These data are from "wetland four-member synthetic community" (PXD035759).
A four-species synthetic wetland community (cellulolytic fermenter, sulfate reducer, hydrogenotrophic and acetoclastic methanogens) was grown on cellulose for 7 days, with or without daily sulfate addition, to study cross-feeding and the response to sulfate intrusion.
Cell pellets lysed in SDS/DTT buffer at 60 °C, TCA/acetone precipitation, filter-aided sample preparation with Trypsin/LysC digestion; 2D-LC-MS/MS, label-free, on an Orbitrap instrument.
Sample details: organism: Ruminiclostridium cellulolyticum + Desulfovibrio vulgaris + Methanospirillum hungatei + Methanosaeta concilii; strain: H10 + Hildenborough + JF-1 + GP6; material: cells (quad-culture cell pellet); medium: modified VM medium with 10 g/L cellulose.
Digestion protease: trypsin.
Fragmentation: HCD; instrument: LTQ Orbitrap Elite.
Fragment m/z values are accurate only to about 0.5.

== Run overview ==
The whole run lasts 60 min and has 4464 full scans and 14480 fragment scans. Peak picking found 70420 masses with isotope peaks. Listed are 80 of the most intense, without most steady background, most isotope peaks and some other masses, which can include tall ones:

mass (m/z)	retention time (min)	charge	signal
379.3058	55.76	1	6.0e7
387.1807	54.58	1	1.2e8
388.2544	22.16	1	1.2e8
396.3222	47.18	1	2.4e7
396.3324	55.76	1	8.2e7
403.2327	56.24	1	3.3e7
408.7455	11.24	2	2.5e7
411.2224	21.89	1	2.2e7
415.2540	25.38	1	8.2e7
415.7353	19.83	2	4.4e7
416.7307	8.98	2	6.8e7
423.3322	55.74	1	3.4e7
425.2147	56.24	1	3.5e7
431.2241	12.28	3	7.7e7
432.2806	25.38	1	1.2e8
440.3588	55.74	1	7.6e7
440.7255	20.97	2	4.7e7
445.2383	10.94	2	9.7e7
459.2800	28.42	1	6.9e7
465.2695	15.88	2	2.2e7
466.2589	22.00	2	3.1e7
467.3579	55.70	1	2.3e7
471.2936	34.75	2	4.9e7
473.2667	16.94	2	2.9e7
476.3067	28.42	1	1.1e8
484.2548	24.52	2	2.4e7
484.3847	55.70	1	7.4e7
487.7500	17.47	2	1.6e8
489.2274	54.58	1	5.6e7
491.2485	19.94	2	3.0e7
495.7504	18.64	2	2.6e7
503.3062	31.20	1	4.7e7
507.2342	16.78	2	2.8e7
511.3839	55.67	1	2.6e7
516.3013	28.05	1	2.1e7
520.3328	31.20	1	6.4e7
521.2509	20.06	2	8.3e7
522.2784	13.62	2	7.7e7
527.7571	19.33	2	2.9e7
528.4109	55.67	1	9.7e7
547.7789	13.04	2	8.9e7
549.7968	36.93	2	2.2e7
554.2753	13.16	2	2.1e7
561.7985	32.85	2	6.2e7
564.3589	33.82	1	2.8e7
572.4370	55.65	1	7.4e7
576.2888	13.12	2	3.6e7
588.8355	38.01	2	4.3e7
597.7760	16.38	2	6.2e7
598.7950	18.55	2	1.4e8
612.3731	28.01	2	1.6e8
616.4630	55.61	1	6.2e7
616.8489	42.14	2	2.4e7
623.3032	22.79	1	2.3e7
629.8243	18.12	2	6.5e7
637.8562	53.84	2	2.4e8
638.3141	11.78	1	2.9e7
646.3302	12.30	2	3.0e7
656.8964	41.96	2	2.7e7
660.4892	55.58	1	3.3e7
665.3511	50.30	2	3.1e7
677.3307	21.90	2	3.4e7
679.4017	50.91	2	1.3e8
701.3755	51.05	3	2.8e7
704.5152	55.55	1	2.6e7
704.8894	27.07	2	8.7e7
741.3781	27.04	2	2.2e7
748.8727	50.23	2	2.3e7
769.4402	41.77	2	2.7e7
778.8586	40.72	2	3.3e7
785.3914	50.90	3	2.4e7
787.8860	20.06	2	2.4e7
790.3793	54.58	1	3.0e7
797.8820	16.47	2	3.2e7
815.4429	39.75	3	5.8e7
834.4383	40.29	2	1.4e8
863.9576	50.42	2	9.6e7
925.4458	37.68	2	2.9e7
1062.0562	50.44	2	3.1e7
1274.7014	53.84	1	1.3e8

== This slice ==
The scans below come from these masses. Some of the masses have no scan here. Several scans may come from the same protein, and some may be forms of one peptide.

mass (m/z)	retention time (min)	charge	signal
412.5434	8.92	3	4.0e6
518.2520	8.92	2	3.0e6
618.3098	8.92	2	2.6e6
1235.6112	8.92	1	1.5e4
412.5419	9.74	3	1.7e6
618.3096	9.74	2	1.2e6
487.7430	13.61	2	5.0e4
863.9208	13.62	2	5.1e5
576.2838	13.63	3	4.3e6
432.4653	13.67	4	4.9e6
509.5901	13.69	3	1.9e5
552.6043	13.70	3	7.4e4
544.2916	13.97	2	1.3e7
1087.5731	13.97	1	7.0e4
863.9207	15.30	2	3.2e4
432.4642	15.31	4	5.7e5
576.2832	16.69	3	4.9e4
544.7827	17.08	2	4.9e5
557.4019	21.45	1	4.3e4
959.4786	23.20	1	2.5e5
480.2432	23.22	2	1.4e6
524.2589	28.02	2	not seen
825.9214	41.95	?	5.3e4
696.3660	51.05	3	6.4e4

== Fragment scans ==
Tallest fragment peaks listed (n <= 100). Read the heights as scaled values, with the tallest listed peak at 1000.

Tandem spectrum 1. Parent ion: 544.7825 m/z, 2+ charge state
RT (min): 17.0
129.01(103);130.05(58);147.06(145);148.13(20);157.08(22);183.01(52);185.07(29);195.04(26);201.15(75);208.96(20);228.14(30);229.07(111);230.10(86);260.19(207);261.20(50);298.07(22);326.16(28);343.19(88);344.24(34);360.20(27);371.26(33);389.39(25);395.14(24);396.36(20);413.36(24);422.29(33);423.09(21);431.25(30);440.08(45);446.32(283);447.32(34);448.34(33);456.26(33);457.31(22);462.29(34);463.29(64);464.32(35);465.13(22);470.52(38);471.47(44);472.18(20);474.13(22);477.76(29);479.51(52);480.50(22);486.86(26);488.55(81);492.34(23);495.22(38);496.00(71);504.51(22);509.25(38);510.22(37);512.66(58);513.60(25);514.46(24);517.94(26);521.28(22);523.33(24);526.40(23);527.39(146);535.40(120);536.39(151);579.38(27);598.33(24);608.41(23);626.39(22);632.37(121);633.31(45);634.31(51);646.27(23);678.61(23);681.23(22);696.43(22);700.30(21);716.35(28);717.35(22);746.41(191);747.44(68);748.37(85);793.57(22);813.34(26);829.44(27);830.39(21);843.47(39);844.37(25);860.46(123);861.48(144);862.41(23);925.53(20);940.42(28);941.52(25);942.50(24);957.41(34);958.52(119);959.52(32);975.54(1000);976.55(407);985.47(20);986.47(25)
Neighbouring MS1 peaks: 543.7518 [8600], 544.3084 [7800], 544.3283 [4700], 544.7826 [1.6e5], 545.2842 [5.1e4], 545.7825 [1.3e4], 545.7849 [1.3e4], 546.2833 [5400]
Interpretation: INN(deam)NSVGELK (favoured, 75%); else IN(deam)NNSVGELK (outside chance, 20%)
Protein: Major tropism determinant N-terminal domain-containing protein (Ccel_1095, B8HZV4)
Peaks accounted for (top candidate):
147.06,y1
260.19,y2
389.39,y3
446.32,y4
632.37,y6
746.41,y7
861.48,y8
975.54,y9
488.55,y9^2
228.14,b2
343.19,b3
700.30,b7
829.44,b8
371.26,y3-18
843.47,y8-18
958.52,y9-17
326.16,b3-17
626.39,b6-17
925.53,b9-17
447.32,y4 13C
633.31,y6 13C
747.44,y7 13C
862.41,y8 13C
959.52,y9-17 13C
976.55,y9 13C

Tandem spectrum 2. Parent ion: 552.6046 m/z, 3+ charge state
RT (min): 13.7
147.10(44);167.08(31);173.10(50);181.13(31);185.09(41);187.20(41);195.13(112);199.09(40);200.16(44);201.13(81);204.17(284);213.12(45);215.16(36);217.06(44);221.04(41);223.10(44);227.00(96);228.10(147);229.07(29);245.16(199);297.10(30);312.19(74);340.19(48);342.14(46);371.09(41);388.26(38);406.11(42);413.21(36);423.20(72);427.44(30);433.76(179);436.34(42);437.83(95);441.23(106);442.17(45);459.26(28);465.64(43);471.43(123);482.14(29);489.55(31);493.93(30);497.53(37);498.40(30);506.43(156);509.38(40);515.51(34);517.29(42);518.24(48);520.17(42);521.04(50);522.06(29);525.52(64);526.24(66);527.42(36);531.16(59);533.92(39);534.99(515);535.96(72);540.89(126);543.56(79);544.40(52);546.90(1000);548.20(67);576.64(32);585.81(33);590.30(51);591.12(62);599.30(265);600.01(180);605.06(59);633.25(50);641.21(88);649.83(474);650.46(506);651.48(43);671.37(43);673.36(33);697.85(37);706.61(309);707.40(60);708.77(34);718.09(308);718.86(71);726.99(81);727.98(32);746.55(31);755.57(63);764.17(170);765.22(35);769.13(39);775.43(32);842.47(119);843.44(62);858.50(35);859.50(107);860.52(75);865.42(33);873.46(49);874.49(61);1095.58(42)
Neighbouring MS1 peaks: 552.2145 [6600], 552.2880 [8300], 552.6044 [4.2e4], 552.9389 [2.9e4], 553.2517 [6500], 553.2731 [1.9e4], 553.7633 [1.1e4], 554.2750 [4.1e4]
Interpretation: EDITEGHVNRVSDGK (secure, 99%)
Protein: Major tropism determinant N-terminal domain-containing protein (Ccel_1095, B8HZV4)
Peaks accounted for:
147.10,y1
204.17,y2
406.11,y4
775.43,y7
874.49,y8
437.83,y8^2
506.43,y9^2
534.99,y10^2
599.30,y11^2
649.83,y12^2
433.76,y12^3
706.61,y13^2
471.43,y13^3
764.17,y14^2
245.16,b2
459.26,b4
726.99,b13^2
227.00,b2-18
718.09,b13-18^2
217.06,a2
441.23,b8^2 or b4-18
546.90,prec-18^3

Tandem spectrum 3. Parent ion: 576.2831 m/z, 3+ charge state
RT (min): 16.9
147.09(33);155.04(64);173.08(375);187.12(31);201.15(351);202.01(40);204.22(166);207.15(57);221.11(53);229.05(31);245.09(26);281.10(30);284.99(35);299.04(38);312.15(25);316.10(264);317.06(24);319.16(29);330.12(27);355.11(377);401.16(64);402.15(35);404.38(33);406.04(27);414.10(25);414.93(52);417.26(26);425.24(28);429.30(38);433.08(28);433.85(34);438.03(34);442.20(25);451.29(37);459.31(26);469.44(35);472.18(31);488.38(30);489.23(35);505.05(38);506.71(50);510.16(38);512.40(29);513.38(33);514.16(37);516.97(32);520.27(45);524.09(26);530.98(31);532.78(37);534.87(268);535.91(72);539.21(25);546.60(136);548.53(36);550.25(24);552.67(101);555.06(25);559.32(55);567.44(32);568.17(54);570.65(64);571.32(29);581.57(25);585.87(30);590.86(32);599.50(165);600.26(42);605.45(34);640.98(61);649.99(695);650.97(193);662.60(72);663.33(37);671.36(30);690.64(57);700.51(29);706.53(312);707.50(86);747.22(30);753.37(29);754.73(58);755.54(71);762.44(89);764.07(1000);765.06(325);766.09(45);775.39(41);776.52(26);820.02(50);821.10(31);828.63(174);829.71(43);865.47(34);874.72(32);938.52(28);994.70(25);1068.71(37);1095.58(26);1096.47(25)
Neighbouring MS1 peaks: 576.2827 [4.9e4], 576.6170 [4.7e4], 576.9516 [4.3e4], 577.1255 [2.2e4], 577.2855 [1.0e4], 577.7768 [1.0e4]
Compared with scan 2, this peptide measures about 71.04 Da heavier. Recurring here: scan 2's y1, y2, y7, y10^2, y11^2, y12^2, y13^2 and y14^2. Shifted by that mass, divided by the ion's charge: scan 2's b2 to 316.10 (b3 here), b13^2 to 762.44 (b14^2 here).
Interpretation: AEDITEGHVNRVSDGK (secure, 99%)
Protein: Major tropism determinant N-terminal domain-containing protein (Ccel_1095, B8HZV4)
Peaks accounted for:
147.09,y1
204.22,y2
319.16,y3
775.39,y7
1068.71,y10
534.87,y10^2
599.50,y11^2
649.99,y12^2
706.53,y13^2
764.07,y14^2
828.63,y15^2
552.67,y15^3
201.15,b2
316.10,b3
762.44,b14^2
173.08,a2
776.52,y7 13C

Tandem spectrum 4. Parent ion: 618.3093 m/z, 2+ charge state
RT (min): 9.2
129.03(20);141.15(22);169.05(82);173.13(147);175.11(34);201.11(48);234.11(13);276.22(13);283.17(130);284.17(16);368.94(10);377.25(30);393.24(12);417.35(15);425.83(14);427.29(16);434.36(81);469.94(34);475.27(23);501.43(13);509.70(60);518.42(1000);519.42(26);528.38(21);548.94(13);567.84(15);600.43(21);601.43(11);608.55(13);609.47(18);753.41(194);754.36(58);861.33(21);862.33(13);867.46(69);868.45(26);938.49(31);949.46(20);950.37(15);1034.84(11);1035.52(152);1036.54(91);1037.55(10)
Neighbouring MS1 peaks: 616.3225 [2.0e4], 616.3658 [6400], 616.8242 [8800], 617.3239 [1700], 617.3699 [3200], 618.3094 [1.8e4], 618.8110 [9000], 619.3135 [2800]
Interpretation: TVPANPQTHDR (secure, 99%)
Protein: Major tropism determinant N-terminal domain-containing protein (Ccel_1095, B8HZV4)
Peaks accounted for:
175.11,y1
427.29,y3
528.38,y4
753.41,y6
377.25,y6^2
867.46,y7
434.36,y7^2
938.49,y8
469.94,y8^2
1035.52,y9
518.42,y9^2
201.11,b2
173.13,a2
754.36,y6 13C
868.45,y7 13C
1036.54,y9 13C

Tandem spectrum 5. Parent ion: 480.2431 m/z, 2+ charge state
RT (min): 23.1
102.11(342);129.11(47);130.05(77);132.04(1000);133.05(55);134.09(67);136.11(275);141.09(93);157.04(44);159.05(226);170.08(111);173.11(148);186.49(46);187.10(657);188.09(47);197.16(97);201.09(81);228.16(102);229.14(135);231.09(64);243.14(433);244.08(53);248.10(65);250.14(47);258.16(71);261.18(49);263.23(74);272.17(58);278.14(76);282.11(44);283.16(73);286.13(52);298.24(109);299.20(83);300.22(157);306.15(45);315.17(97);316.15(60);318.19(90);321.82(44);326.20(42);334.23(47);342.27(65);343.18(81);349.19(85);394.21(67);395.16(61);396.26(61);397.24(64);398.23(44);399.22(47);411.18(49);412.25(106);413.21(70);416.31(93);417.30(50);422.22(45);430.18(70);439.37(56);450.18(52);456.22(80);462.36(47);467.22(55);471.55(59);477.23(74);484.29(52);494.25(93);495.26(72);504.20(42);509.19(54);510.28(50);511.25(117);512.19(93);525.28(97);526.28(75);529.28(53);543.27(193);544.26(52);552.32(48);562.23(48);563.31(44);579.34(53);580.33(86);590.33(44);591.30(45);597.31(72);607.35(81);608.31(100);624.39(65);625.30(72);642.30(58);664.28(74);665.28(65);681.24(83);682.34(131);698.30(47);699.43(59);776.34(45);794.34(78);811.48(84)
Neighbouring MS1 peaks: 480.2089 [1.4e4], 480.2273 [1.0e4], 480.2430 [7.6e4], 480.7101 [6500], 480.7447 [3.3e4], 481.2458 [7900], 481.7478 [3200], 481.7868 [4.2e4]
Interpretation: INNNSVGEL (secure, 99%)
Protein: Major tropism determinant N-terminal domain-containing protein (Ccel_1095, B8HZV4)
Peaks accounted for:
132.04,y1
261.18,y2
318.19,y3
504.20,y5
228.16,b2
342.27,b3
456.22,b4
543.27,b5
642.30,b6
699.43,b7
243.14,y2-18
300.22,y3-18
399.22,y4-18
525.28,b5-18
624.39,b6-18
625.30,b6-17
681.24,b7-18
682.34,b7-17
811.48,b8-17
544.26,b5 13C

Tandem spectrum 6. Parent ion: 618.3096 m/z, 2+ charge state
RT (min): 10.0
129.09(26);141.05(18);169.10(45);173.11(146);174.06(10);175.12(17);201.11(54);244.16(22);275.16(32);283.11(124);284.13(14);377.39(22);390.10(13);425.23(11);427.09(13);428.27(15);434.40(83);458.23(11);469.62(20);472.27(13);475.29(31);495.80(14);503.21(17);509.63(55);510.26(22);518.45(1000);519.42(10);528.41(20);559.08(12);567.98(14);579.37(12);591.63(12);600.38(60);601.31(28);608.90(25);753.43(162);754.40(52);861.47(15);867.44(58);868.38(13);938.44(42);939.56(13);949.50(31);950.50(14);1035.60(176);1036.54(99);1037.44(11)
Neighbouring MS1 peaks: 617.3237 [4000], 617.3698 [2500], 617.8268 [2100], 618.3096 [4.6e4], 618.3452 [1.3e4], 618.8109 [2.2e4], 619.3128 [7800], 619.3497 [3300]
The same precursor as scan 4. Shared peaks include that scan's y4, y6, y6^2, y7, y7^2, y8, y9 and y9^2.
Interpretation: TVPANPQTHDR (secure, 99%)
Protein: Major tropism determinant N-terminal domain-containing protein (Ccel_1095, B8HZV4)
Peaks accounted for:
528.41,y4
753.43,y6
377.39,y6^2
867.44,y7
434.40,y7^2
938.44,y8
1035.60,y9
518.45,y9^2
201.11,b2
510.26,y4-18
173.11,a2
754.40,y6 13C
868.38,y7 13C
939.56,y8 13C
1036.54,y9 13C

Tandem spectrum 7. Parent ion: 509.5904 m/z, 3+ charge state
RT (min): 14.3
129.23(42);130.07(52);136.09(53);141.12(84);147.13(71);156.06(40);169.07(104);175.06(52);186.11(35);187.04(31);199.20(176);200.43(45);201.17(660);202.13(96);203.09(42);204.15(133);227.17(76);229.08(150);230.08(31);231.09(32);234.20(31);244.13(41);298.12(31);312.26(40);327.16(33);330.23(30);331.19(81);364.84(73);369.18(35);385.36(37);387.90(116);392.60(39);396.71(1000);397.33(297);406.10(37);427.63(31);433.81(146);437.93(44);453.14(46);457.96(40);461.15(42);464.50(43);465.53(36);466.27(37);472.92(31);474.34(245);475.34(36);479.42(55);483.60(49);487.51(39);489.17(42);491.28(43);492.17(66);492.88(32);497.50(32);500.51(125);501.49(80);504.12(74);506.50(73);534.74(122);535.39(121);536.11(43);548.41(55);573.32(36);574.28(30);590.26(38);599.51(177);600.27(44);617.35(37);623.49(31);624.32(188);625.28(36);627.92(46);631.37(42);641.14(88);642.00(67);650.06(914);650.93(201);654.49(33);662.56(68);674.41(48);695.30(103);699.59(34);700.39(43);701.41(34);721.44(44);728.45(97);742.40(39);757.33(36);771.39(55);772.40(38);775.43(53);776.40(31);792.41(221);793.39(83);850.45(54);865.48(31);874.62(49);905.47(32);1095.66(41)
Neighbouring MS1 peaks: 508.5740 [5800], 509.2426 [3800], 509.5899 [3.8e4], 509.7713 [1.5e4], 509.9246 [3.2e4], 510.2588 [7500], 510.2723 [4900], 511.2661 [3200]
Against scan 2, the neutral mass is about 129.04 Da lighter. The two peak together, so the shorter may have broken off the longer in the ion source. The peaks in common include that scan's y1, y2, y4, y7, y8, y10^2, y11^2 and y12^2. Moved by the same mass: scan 2's b4 to 330.23 (b3 here).
Interpretation: DITEGHVNRVSDGK (secure, 99%)
Protein: Major tropism determinant N-terminal domain-containing protein (Ccel_1095, B8HZV4)
Peaks accounted for:
147.13,y1
204.15,y2
406.10,y4
331.19,y6^2
775.43,y7
874.62,y8
534.74,y10^2
599.51,y11^2
650.06,y12^2
229.08,b2
330.23,b3
201.17,a2
433.81,b8^2 or y12^3
776.40,y7 13C

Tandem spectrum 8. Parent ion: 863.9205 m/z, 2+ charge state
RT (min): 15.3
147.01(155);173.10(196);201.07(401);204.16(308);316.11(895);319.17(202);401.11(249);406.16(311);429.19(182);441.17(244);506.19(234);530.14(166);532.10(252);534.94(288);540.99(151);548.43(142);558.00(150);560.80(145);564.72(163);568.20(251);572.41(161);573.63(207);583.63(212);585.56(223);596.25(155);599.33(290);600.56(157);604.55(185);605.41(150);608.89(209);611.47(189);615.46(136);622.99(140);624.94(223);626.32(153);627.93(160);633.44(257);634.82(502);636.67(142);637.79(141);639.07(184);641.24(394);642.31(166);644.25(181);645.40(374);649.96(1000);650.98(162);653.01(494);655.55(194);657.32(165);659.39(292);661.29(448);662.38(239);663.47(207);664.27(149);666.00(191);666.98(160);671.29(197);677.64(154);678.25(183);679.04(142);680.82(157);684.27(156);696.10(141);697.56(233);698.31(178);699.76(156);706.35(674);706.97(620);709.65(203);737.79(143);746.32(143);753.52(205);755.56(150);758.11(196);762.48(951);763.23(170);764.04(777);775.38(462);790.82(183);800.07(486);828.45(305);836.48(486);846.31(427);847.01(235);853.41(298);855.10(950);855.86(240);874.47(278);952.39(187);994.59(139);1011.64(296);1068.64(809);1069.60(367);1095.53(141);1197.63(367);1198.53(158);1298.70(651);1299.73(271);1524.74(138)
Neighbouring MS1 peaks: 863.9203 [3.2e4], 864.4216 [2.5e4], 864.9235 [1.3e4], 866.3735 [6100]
Same neutral mass as scan 3, in a different charge state, but 2 min earlier. The peaks in common include scan 3's y7, y10, y10^2, y11^2, y12^2, y13^2, y14^2 and y15^2.
Interpretation: AEDITEGHVNRVSDGK (secure, 99%)
Protein: Major tropism determinant N-terminal domain-containing protein (Ccel_1095, B8HZV4)
Peaks accounted for:
147.01,y1
204.16,y2
319.17,y3
406.16,y4
661.29,y6
775.38,y7
874.47,y8
1011.64,y9
1068.64,y10
534.94,y10^2
1197.63,y11
599.33,y11^2
1298.70,y12
649.96,y12^2
706.35,y13^2
764.04,y14^2
828.45,y15^2
201.07,b2
316.11,b3
429.19,b4
530.14,b5
659.39,b6
853.41,b8
952.39,b9
762.48,b14^2
641.24,b6-18
173.10,a2
855.10,prec-18^2
642.31,b6-18 13C
662.38,y6 13C
1069.60,y10 13C
1198.53,y11 13C
1299.73,y12 13C

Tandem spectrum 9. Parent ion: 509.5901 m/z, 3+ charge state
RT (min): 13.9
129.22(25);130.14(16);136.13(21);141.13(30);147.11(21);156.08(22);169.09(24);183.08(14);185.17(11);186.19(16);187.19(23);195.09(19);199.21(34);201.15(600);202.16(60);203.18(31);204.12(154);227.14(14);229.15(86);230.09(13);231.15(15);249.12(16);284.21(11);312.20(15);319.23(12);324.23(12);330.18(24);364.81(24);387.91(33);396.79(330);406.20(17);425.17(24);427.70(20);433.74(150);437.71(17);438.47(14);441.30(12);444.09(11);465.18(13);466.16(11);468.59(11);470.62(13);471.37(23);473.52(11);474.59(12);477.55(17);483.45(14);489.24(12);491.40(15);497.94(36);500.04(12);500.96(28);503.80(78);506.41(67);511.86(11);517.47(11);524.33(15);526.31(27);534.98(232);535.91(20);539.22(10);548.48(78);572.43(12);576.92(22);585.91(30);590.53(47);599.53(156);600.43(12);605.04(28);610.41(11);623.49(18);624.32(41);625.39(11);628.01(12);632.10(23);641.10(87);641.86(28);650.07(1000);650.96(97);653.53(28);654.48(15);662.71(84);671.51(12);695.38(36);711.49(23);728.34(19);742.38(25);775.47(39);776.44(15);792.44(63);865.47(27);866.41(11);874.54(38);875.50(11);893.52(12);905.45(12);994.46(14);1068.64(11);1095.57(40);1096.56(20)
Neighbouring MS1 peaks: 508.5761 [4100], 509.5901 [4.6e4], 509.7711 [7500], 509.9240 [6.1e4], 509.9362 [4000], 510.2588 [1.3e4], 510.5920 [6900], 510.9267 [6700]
Same precursor as scan 7 and at about the same time. Recurring here: that scan's b3, y1, y2, y7, y8, y10^2, y11^2 and y12^2.
Interpretation: DITEGHVNRVSDGK (secure, 99%)
Protein: Major tropism determinant N-terminal domain-containing protein (Ccel_1095, B8HZV4)
Peaks accounted for:
147.11,y1
204.12,y2
775.47,y7
874.54,y8
506.41,y9^2
534.98,y10^2
599.53,y11^2
650.07,y12^2
229.15,b2
330.18,b3
605.04,b11^2
662.71,b12^2
129.22,y1-18
187.19,y2-17
641.10,y12-18^2
201.15,a2
433.74,b8^2 or y12^3
776.44,y7 13C
875.50,y8 13C

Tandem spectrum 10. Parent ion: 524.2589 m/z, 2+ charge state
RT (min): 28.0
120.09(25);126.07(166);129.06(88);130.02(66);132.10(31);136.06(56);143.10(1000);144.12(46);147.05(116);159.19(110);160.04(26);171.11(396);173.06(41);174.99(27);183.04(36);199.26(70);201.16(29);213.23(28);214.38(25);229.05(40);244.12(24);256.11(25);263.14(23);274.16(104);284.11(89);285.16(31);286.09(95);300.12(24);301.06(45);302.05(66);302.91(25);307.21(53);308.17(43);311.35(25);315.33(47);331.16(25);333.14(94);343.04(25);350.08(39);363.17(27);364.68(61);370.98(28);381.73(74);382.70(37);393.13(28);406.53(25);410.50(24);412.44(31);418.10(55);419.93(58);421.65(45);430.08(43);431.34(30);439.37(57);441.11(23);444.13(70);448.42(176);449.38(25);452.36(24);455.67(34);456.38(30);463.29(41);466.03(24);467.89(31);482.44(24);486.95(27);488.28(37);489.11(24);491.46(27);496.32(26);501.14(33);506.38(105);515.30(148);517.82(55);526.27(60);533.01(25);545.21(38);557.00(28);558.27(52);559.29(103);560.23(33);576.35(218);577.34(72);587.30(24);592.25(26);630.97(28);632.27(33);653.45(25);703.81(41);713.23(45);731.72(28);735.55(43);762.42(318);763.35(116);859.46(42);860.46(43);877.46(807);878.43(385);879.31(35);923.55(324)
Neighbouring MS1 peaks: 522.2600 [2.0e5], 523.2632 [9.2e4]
Interpretation: GLDWQDSVK (secure, 99%)
Protein: Major tropism determinant N-terminal domain-containing protein (Ccel_1095, B8HZV4)
Peaks accounted for:
147.05,y1
333.14,y3
448.42,y4
576.35,y5
762.42,y6
877.46,y7
171.11,b2
286.09,b3
129.06,y1-18
558.27,y5-18
559.29,y5-17
859.46,y7-18
143.10,a2
515.30,prec-18^2
159.19,imm. W
449.38,y4 13C
560.23,y5-17 13C
577.34,y5 13C
763.35,y6 13C
878.43,y7 13C

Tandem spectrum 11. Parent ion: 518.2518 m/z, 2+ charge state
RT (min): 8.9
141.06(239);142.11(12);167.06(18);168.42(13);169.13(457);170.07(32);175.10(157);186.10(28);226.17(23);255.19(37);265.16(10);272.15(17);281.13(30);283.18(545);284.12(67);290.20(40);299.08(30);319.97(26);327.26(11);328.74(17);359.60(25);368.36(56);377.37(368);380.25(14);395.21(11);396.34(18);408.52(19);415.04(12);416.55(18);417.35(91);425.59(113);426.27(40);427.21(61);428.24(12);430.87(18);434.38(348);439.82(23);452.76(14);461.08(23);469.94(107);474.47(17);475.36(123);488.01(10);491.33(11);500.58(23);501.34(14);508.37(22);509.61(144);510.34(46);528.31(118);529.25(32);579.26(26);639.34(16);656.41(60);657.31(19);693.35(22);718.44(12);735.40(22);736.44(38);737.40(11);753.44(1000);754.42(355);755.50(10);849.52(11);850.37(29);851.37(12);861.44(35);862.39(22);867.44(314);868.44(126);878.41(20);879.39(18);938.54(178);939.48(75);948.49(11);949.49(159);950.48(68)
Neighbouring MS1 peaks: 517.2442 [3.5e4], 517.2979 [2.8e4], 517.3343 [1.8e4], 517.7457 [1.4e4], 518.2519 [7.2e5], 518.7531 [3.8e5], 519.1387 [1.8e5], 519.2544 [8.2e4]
Relative to scan 4, the neutral mass is about 200.12 Da lighter. The two peak together, so the shorter may have broken off the longer in the ion source. Recurring here: that scan's y3, y4, y6, y6^2, y7, y7^2, y8 and y8^2.
Interpretation: PANPQTHDR (secure, 99%)
Protein: Major tropism determinant N-terminal domain-containing protein (Ccel_1095, B8HZV4)
Peaks accounted for:
175.10,y1
290.20,y2
427.21,y3
528.31,y4
656.41,y5
753.44,y6
377.37,y6^2
867.44,y7
434.38,y7^2
938.54,y8
469.94,y8^2
169.13,b2
283.18,b3
508.37,b5
861.44,b8
510.34,y4-18
735.40,y6-18
736.44,y6-17
850.37,y7-17
141.06,a2
255.19,a3
509.61,prec-18^2
428.24,y3 13C
529.25,y4 13C
657.31,y5 13C
737.40,y6-17 13C
754.42,y6 13C
851.37,y7-17 13C
862.39,b8 13C
868.44,y7 13C
939.48,y8 13C

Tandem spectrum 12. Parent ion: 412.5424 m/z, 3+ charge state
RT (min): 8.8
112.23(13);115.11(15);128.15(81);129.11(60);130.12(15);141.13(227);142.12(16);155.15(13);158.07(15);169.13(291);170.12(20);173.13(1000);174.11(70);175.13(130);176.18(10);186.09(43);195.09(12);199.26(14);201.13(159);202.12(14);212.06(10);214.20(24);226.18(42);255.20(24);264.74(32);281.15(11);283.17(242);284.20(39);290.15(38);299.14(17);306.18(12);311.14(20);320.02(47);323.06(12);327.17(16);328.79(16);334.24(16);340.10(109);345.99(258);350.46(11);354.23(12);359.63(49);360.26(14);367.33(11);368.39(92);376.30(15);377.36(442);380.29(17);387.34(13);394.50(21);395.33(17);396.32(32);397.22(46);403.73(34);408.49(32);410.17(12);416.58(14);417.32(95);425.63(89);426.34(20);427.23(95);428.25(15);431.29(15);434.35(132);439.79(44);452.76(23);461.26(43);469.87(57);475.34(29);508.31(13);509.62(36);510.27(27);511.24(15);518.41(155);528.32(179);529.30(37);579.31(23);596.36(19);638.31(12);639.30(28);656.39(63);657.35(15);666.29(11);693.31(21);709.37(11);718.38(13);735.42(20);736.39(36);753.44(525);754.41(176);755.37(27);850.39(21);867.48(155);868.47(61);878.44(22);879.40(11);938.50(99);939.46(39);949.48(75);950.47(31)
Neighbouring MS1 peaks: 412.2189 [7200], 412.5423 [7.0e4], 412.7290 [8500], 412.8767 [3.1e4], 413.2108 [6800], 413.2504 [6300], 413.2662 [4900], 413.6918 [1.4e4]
Same neutral mass as scan 6, at another charge. Shared peaks include that scan's b2, y4, y6, y6^2, y7, y7^2, y8 and y9^2.
Interpretation: TVPANPQTHDR (secure, 99%)
Protein: Major tropism determinant N-terminal domain-containing protein (Ccel_1095, B8HZV4)
Peaks accounted for:
175.13,y1
427.23,y3
528.32,y4
264.74,y4^2
656.39,y5
753.44,y6
377.36,y6^2
867.48,y7
434.35,y7^2
938.50,y8
469.87,y8^2
518.41,y9^2
201.13,b2
510.27,y4-18
639.30,y5-17
735.42,y6-18
736.39,y6-17
368.39,y6-18^2
850.39,y7-17
173.13,a2
345.99,y9^3 or b7-18^2
428.25,y3 13C
529.30,y4 13C
657.35,y5 13C
754.41,y6 13C
868.47,y7 13C
939.46,y8 13C

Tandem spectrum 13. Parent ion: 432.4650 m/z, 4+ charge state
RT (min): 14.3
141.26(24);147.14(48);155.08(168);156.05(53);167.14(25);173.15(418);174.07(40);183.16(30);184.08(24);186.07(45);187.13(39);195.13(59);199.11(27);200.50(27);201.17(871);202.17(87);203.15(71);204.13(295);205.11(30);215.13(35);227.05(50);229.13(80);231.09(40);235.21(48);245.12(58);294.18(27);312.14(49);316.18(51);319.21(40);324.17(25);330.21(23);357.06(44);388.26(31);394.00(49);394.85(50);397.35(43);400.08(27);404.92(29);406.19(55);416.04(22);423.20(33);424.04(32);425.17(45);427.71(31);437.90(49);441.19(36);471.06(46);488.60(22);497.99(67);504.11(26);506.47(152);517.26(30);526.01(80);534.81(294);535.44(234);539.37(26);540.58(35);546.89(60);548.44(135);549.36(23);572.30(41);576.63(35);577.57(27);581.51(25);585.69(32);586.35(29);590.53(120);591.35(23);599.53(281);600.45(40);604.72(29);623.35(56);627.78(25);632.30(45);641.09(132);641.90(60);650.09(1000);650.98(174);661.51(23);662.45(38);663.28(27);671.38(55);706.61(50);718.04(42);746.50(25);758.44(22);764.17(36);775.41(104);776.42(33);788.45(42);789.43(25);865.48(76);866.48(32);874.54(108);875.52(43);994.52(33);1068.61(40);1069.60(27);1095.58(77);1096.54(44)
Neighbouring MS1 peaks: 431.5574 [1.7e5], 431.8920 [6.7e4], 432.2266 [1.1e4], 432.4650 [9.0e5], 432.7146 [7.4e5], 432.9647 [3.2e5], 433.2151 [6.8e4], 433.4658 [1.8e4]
Same neutral mass as scan 3, at another charge, but 3 min earlier. The peaks in common include that scan's y1, y2, y3, y7, y10, y10^2, y11^2 and y12^2.
Interpretation: AEDITEGHVNRVSDGK (secure, 99%)
Protein: Major tropism determinant N-terminal domain-containing protein (Ccel_1095, B8HZV4)
Peaks accounted for:
147.14,y1
204.13,y2
319.21,y3
406.19,y4
775.41,y7
874.54,y8
506.47,y9^2
1068.61,y10
534.81,y10^2
599.53,y11^2
650.09,y12^2
201.17,b2
316.18,b3
590.53,y11-18^2
173.15,a2
776.42,y7 13C
875.52,y8 13C
1069.60,y10 13C

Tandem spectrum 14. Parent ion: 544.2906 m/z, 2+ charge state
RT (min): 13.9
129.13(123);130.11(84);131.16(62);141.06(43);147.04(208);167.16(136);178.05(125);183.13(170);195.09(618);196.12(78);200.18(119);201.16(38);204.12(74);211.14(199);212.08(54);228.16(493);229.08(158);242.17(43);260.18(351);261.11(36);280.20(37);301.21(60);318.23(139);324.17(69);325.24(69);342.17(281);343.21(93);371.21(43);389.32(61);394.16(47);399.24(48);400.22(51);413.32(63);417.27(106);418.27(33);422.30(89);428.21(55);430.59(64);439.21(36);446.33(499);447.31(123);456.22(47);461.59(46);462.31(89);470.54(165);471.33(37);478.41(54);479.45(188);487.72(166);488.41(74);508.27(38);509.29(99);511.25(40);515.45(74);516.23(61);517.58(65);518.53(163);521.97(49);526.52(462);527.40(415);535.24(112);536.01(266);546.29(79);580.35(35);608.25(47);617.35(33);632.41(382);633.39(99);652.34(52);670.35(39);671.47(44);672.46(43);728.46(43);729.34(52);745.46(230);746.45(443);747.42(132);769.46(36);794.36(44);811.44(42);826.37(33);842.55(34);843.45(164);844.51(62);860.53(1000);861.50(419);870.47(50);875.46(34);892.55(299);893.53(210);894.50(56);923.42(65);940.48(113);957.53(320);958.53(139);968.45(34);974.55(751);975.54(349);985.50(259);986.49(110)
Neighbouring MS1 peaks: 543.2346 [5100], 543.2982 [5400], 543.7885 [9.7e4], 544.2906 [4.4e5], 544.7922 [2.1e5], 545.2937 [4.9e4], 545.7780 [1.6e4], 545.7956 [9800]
Against scan 5, this peptide measures about 128.10 Da heavier. Shared peaks include scan 5's b2, b3 and b4. Shifted by that mass: scan 5's y1 to 260.18 (y2 here), y2 to 389.32 (y3 here), y3 to 446.33 (y4 here), y5 to 632.41 (y6 here).
Interpretation: INNNSVGELK (secure, 99%)
Protein: Major tropism determinant N-terminal domain-containing protein (Ccel_1095, B8HZV4)
Peaks accounted for:
147.04,y1
260.18,y2
389.32,y3
446.33,y4
632.41,y6
746.45,y7
860.53,y8
974.55,y9
487.72,y9^2
228.16,b2
342.17,b3
456.22,b4
129.13,y1-18
728.46,y7-18
842.55,y8-18
843.45,y8-17
957.53,y9-17
211.14,b2-17
324.17,b3-18
325.24,b3-17
439.21,b4-17
811.44,b8-17
923.42,b9-18
200.18,a2
535.24,prec-18^2
447.31,y4 13C
633.39,y6 13C
747.42,y7 13C
844.51,y8-17 13C
861.50,y8 13C
958.53,y9-17 13C
975.54,y9 13C

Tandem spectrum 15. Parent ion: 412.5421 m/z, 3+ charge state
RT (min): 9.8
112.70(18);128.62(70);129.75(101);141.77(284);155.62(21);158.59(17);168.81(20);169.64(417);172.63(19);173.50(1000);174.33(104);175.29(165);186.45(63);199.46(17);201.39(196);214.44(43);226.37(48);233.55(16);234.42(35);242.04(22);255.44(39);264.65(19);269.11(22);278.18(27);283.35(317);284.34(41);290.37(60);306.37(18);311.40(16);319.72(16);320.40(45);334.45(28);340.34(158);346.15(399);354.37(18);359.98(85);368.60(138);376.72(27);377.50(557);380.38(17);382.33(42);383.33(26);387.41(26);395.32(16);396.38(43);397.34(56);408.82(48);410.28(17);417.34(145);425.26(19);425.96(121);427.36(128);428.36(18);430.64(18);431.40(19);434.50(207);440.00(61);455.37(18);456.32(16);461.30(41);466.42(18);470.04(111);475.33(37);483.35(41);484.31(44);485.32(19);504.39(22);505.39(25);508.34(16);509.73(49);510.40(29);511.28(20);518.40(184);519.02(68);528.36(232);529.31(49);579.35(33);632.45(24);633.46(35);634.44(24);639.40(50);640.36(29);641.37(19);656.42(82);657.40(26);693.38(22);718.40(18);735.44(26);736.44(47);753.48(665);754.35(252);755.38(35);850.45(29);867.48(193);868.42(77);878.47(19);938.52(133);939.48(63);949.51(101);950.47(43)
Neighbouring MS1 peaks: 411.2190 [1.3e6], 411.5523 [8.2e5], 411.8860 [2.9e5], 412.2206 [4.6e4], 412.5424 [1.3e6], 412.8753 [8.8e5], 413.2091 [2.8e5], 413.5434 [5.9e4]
Same neutral mass as scan 6, in a different charge state and at about the same time. Shared peaks include that scan's y4, y6, y6^2, y7, y7^2, y8 and y9^2.
Interpretation: TVPANPQTHDR (secure, 99%)
Protein: Major tropism determinant N-terminal domain-containing protein (Ccel_1095, B8HZV4)
Peaks accounted for:
175.29,y1
427.36,y3
528.36,y4
656.42,y5
753.48,y6
377.50,y6^2
867.48,y7
434.50,y7^2
938.52,y8
470.04,y8^2
518.40,y9^2
483.35,b5
346.15,y9^3 or b7-18^2
428.36,y3 13C
529.31,y4 13C
657.40,y5 13C
754.35,y6 13C
868.42,y7 13C
939.48,y8 13C

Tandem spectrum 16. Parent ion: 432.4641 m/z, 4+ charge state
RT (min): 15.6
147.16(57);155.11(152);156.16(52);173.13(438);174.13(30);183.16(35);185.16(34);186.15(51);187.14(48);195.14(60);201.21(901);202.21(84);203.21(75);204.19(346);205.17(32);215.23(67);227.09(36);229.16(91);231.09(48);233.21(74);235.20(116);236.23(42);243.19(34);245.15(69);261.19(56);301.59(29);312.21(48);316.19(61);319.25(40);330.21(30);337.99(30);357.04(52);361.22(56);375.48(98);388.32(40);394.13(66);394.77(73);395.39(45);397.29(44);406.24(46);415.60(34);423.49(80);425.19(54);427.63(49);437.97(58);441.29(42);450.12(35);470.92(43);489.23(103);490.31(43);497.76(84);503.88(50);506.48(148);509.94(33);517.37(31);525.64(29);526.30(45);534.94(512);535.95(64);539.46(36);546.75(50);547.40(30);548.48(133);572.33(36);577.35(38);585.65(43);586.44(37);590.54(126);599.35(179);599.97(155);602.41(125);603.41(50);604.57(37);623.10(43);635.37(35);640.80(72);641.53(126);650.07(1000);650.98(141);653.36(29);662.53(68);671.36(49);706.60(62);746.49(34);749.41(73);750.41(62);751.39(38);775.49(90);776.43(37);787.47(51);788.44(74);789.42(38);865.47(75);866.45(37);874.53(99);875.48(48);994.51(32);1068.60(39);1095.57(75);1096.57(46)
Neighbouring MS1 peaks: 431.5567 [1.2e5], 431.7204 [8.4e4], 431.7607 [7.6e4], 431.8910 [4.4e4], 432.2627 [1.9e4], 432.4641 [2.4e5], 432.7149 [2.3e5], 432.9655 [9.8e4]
Same neutral mass as scan 3, in a different charge state. Recurring here: that scan's y1, y2, y3, y7, y10, y10^2, y11^2 and y12^2.
Interpretation: AEDITEGHVNRVSDGK (secure, 99%)
Protein: Major tropism determinant N-terminal domain-containing protein (Ccel_1095, B8HZV4)
Peaks accounted for:
147.16,y1
204.19,y2
319.25,y3
406.24,y4
775.49,y7
874.53,y8
506.48,y9^2
1068.60,y10
534.94,y10^2
599.35,y11^2
650.07,y12^2
201.21,b2
316.19,b3
590.54,y11-18^2
173.13,a2
497.76,y9-18^2 or y9-17^2
776.43,y7 13C
875.48,y8 13C

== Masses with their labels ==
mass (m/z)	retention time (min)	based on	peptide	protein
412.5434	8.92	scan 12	TVPANPQTHDR	Major tropism determinant N-terminal domain-containing protein (B8HZV4)
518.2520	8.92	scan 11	PANPQTHDR	Major tropism determinant N-terminal domain-containing protein (B8HZV4)
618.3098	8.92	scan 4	TVPANPQTHDR	Major tropism determinant N-terminal domain-containing protein (B8HZV4)
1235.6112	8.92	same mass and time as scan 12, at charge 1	TVPANPQTHDR	Major tropism determinant N-terminal domain-containing protein (B8HZV4)
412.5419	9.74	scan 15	TVPANPQTHDR	Major tropism determinant N-terminal domain-containing protein (B8HZV4)
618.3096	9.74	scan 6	TVPANPQTHDR	Major tropism determinant N-terminal domain-containing protein (B8HZV4)
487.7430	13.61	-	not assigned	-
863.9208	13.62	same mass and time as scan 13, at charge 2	AEDITEGHVNRVSDGK	Major tropism determinant N-terminal domain-containing protein (B8HZV4)
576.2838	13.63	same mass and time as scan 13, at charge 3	AEDITEGHVNRVSDGK	Major tropism determinant N-terminal domain-containing protein (B8HZV4)
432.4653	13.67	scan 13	AEDITEGHVNRVSDGK	Major tropism determinant N-terminal domain-containing protein (B8HZV4)
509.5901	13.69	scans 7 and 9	DITEGHVNRVSDGK	Major tropism determinant N-terminal domain-containing protein (B8HZV4)
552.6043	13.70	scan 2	EDITEGHVNRVSDGK	Major tropism determinant N-terminal domain-containing protein (B8HZV4)
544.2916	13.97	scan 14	INNNSVGELK	Major tropism determinant N-terminal domain-containing protein (B8HZV4)
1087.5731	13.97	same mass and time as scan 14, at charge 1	INNNSVGELK	Major tropism determinant N-terminal domain-containing protein (B8HZV4)
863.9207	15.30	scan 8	AEDITEGHVNRVSDGK	Major tropism determinant N-terminal domain-containing protein (B8HZV4)
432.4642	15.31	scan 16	AEDITEGHVNRVSDGK	Major tropism determinant N-terminal domain-containing protein (B8HZV4)
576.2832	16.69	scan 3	AEDITEGHVNRVSDGK	Major tropism determinant N-terminal domain-containing protein (B8HZV4)
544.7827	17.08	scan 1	INN(deam)NSVGELK (site uncertain)	Major tropism determinant N-terminal domain-containing protein (B8HZV4)
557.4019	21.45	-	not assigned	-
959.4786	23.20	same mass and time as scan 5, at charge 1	INNNSVGEL	Major tropism determinant N-terminal domain-containing protein (B8HZV4)
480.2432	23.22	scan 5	INNNSVGEL	Major tropism determinant N-terminal domain-containing protein (B8HZV4)
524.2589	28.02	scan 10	GLDWQDSVK	Major tropism determinant N-terminal domain-containing protein (B8HZV4)
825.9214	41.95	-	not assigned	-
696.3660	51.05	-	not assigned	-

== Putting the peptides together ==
- Scans 1, 2, 3, 4, 5, 6, 7, 8, 9, 10, 11, 12, 13, 14, 15 and 16: 8 peptides of Major tropism determinant N-terminal domain-containing protein (Ccel_1095, B8HZV4). These scans cover residues 89-98, 115-130, 177-185 and 191-201 of its 341 residues.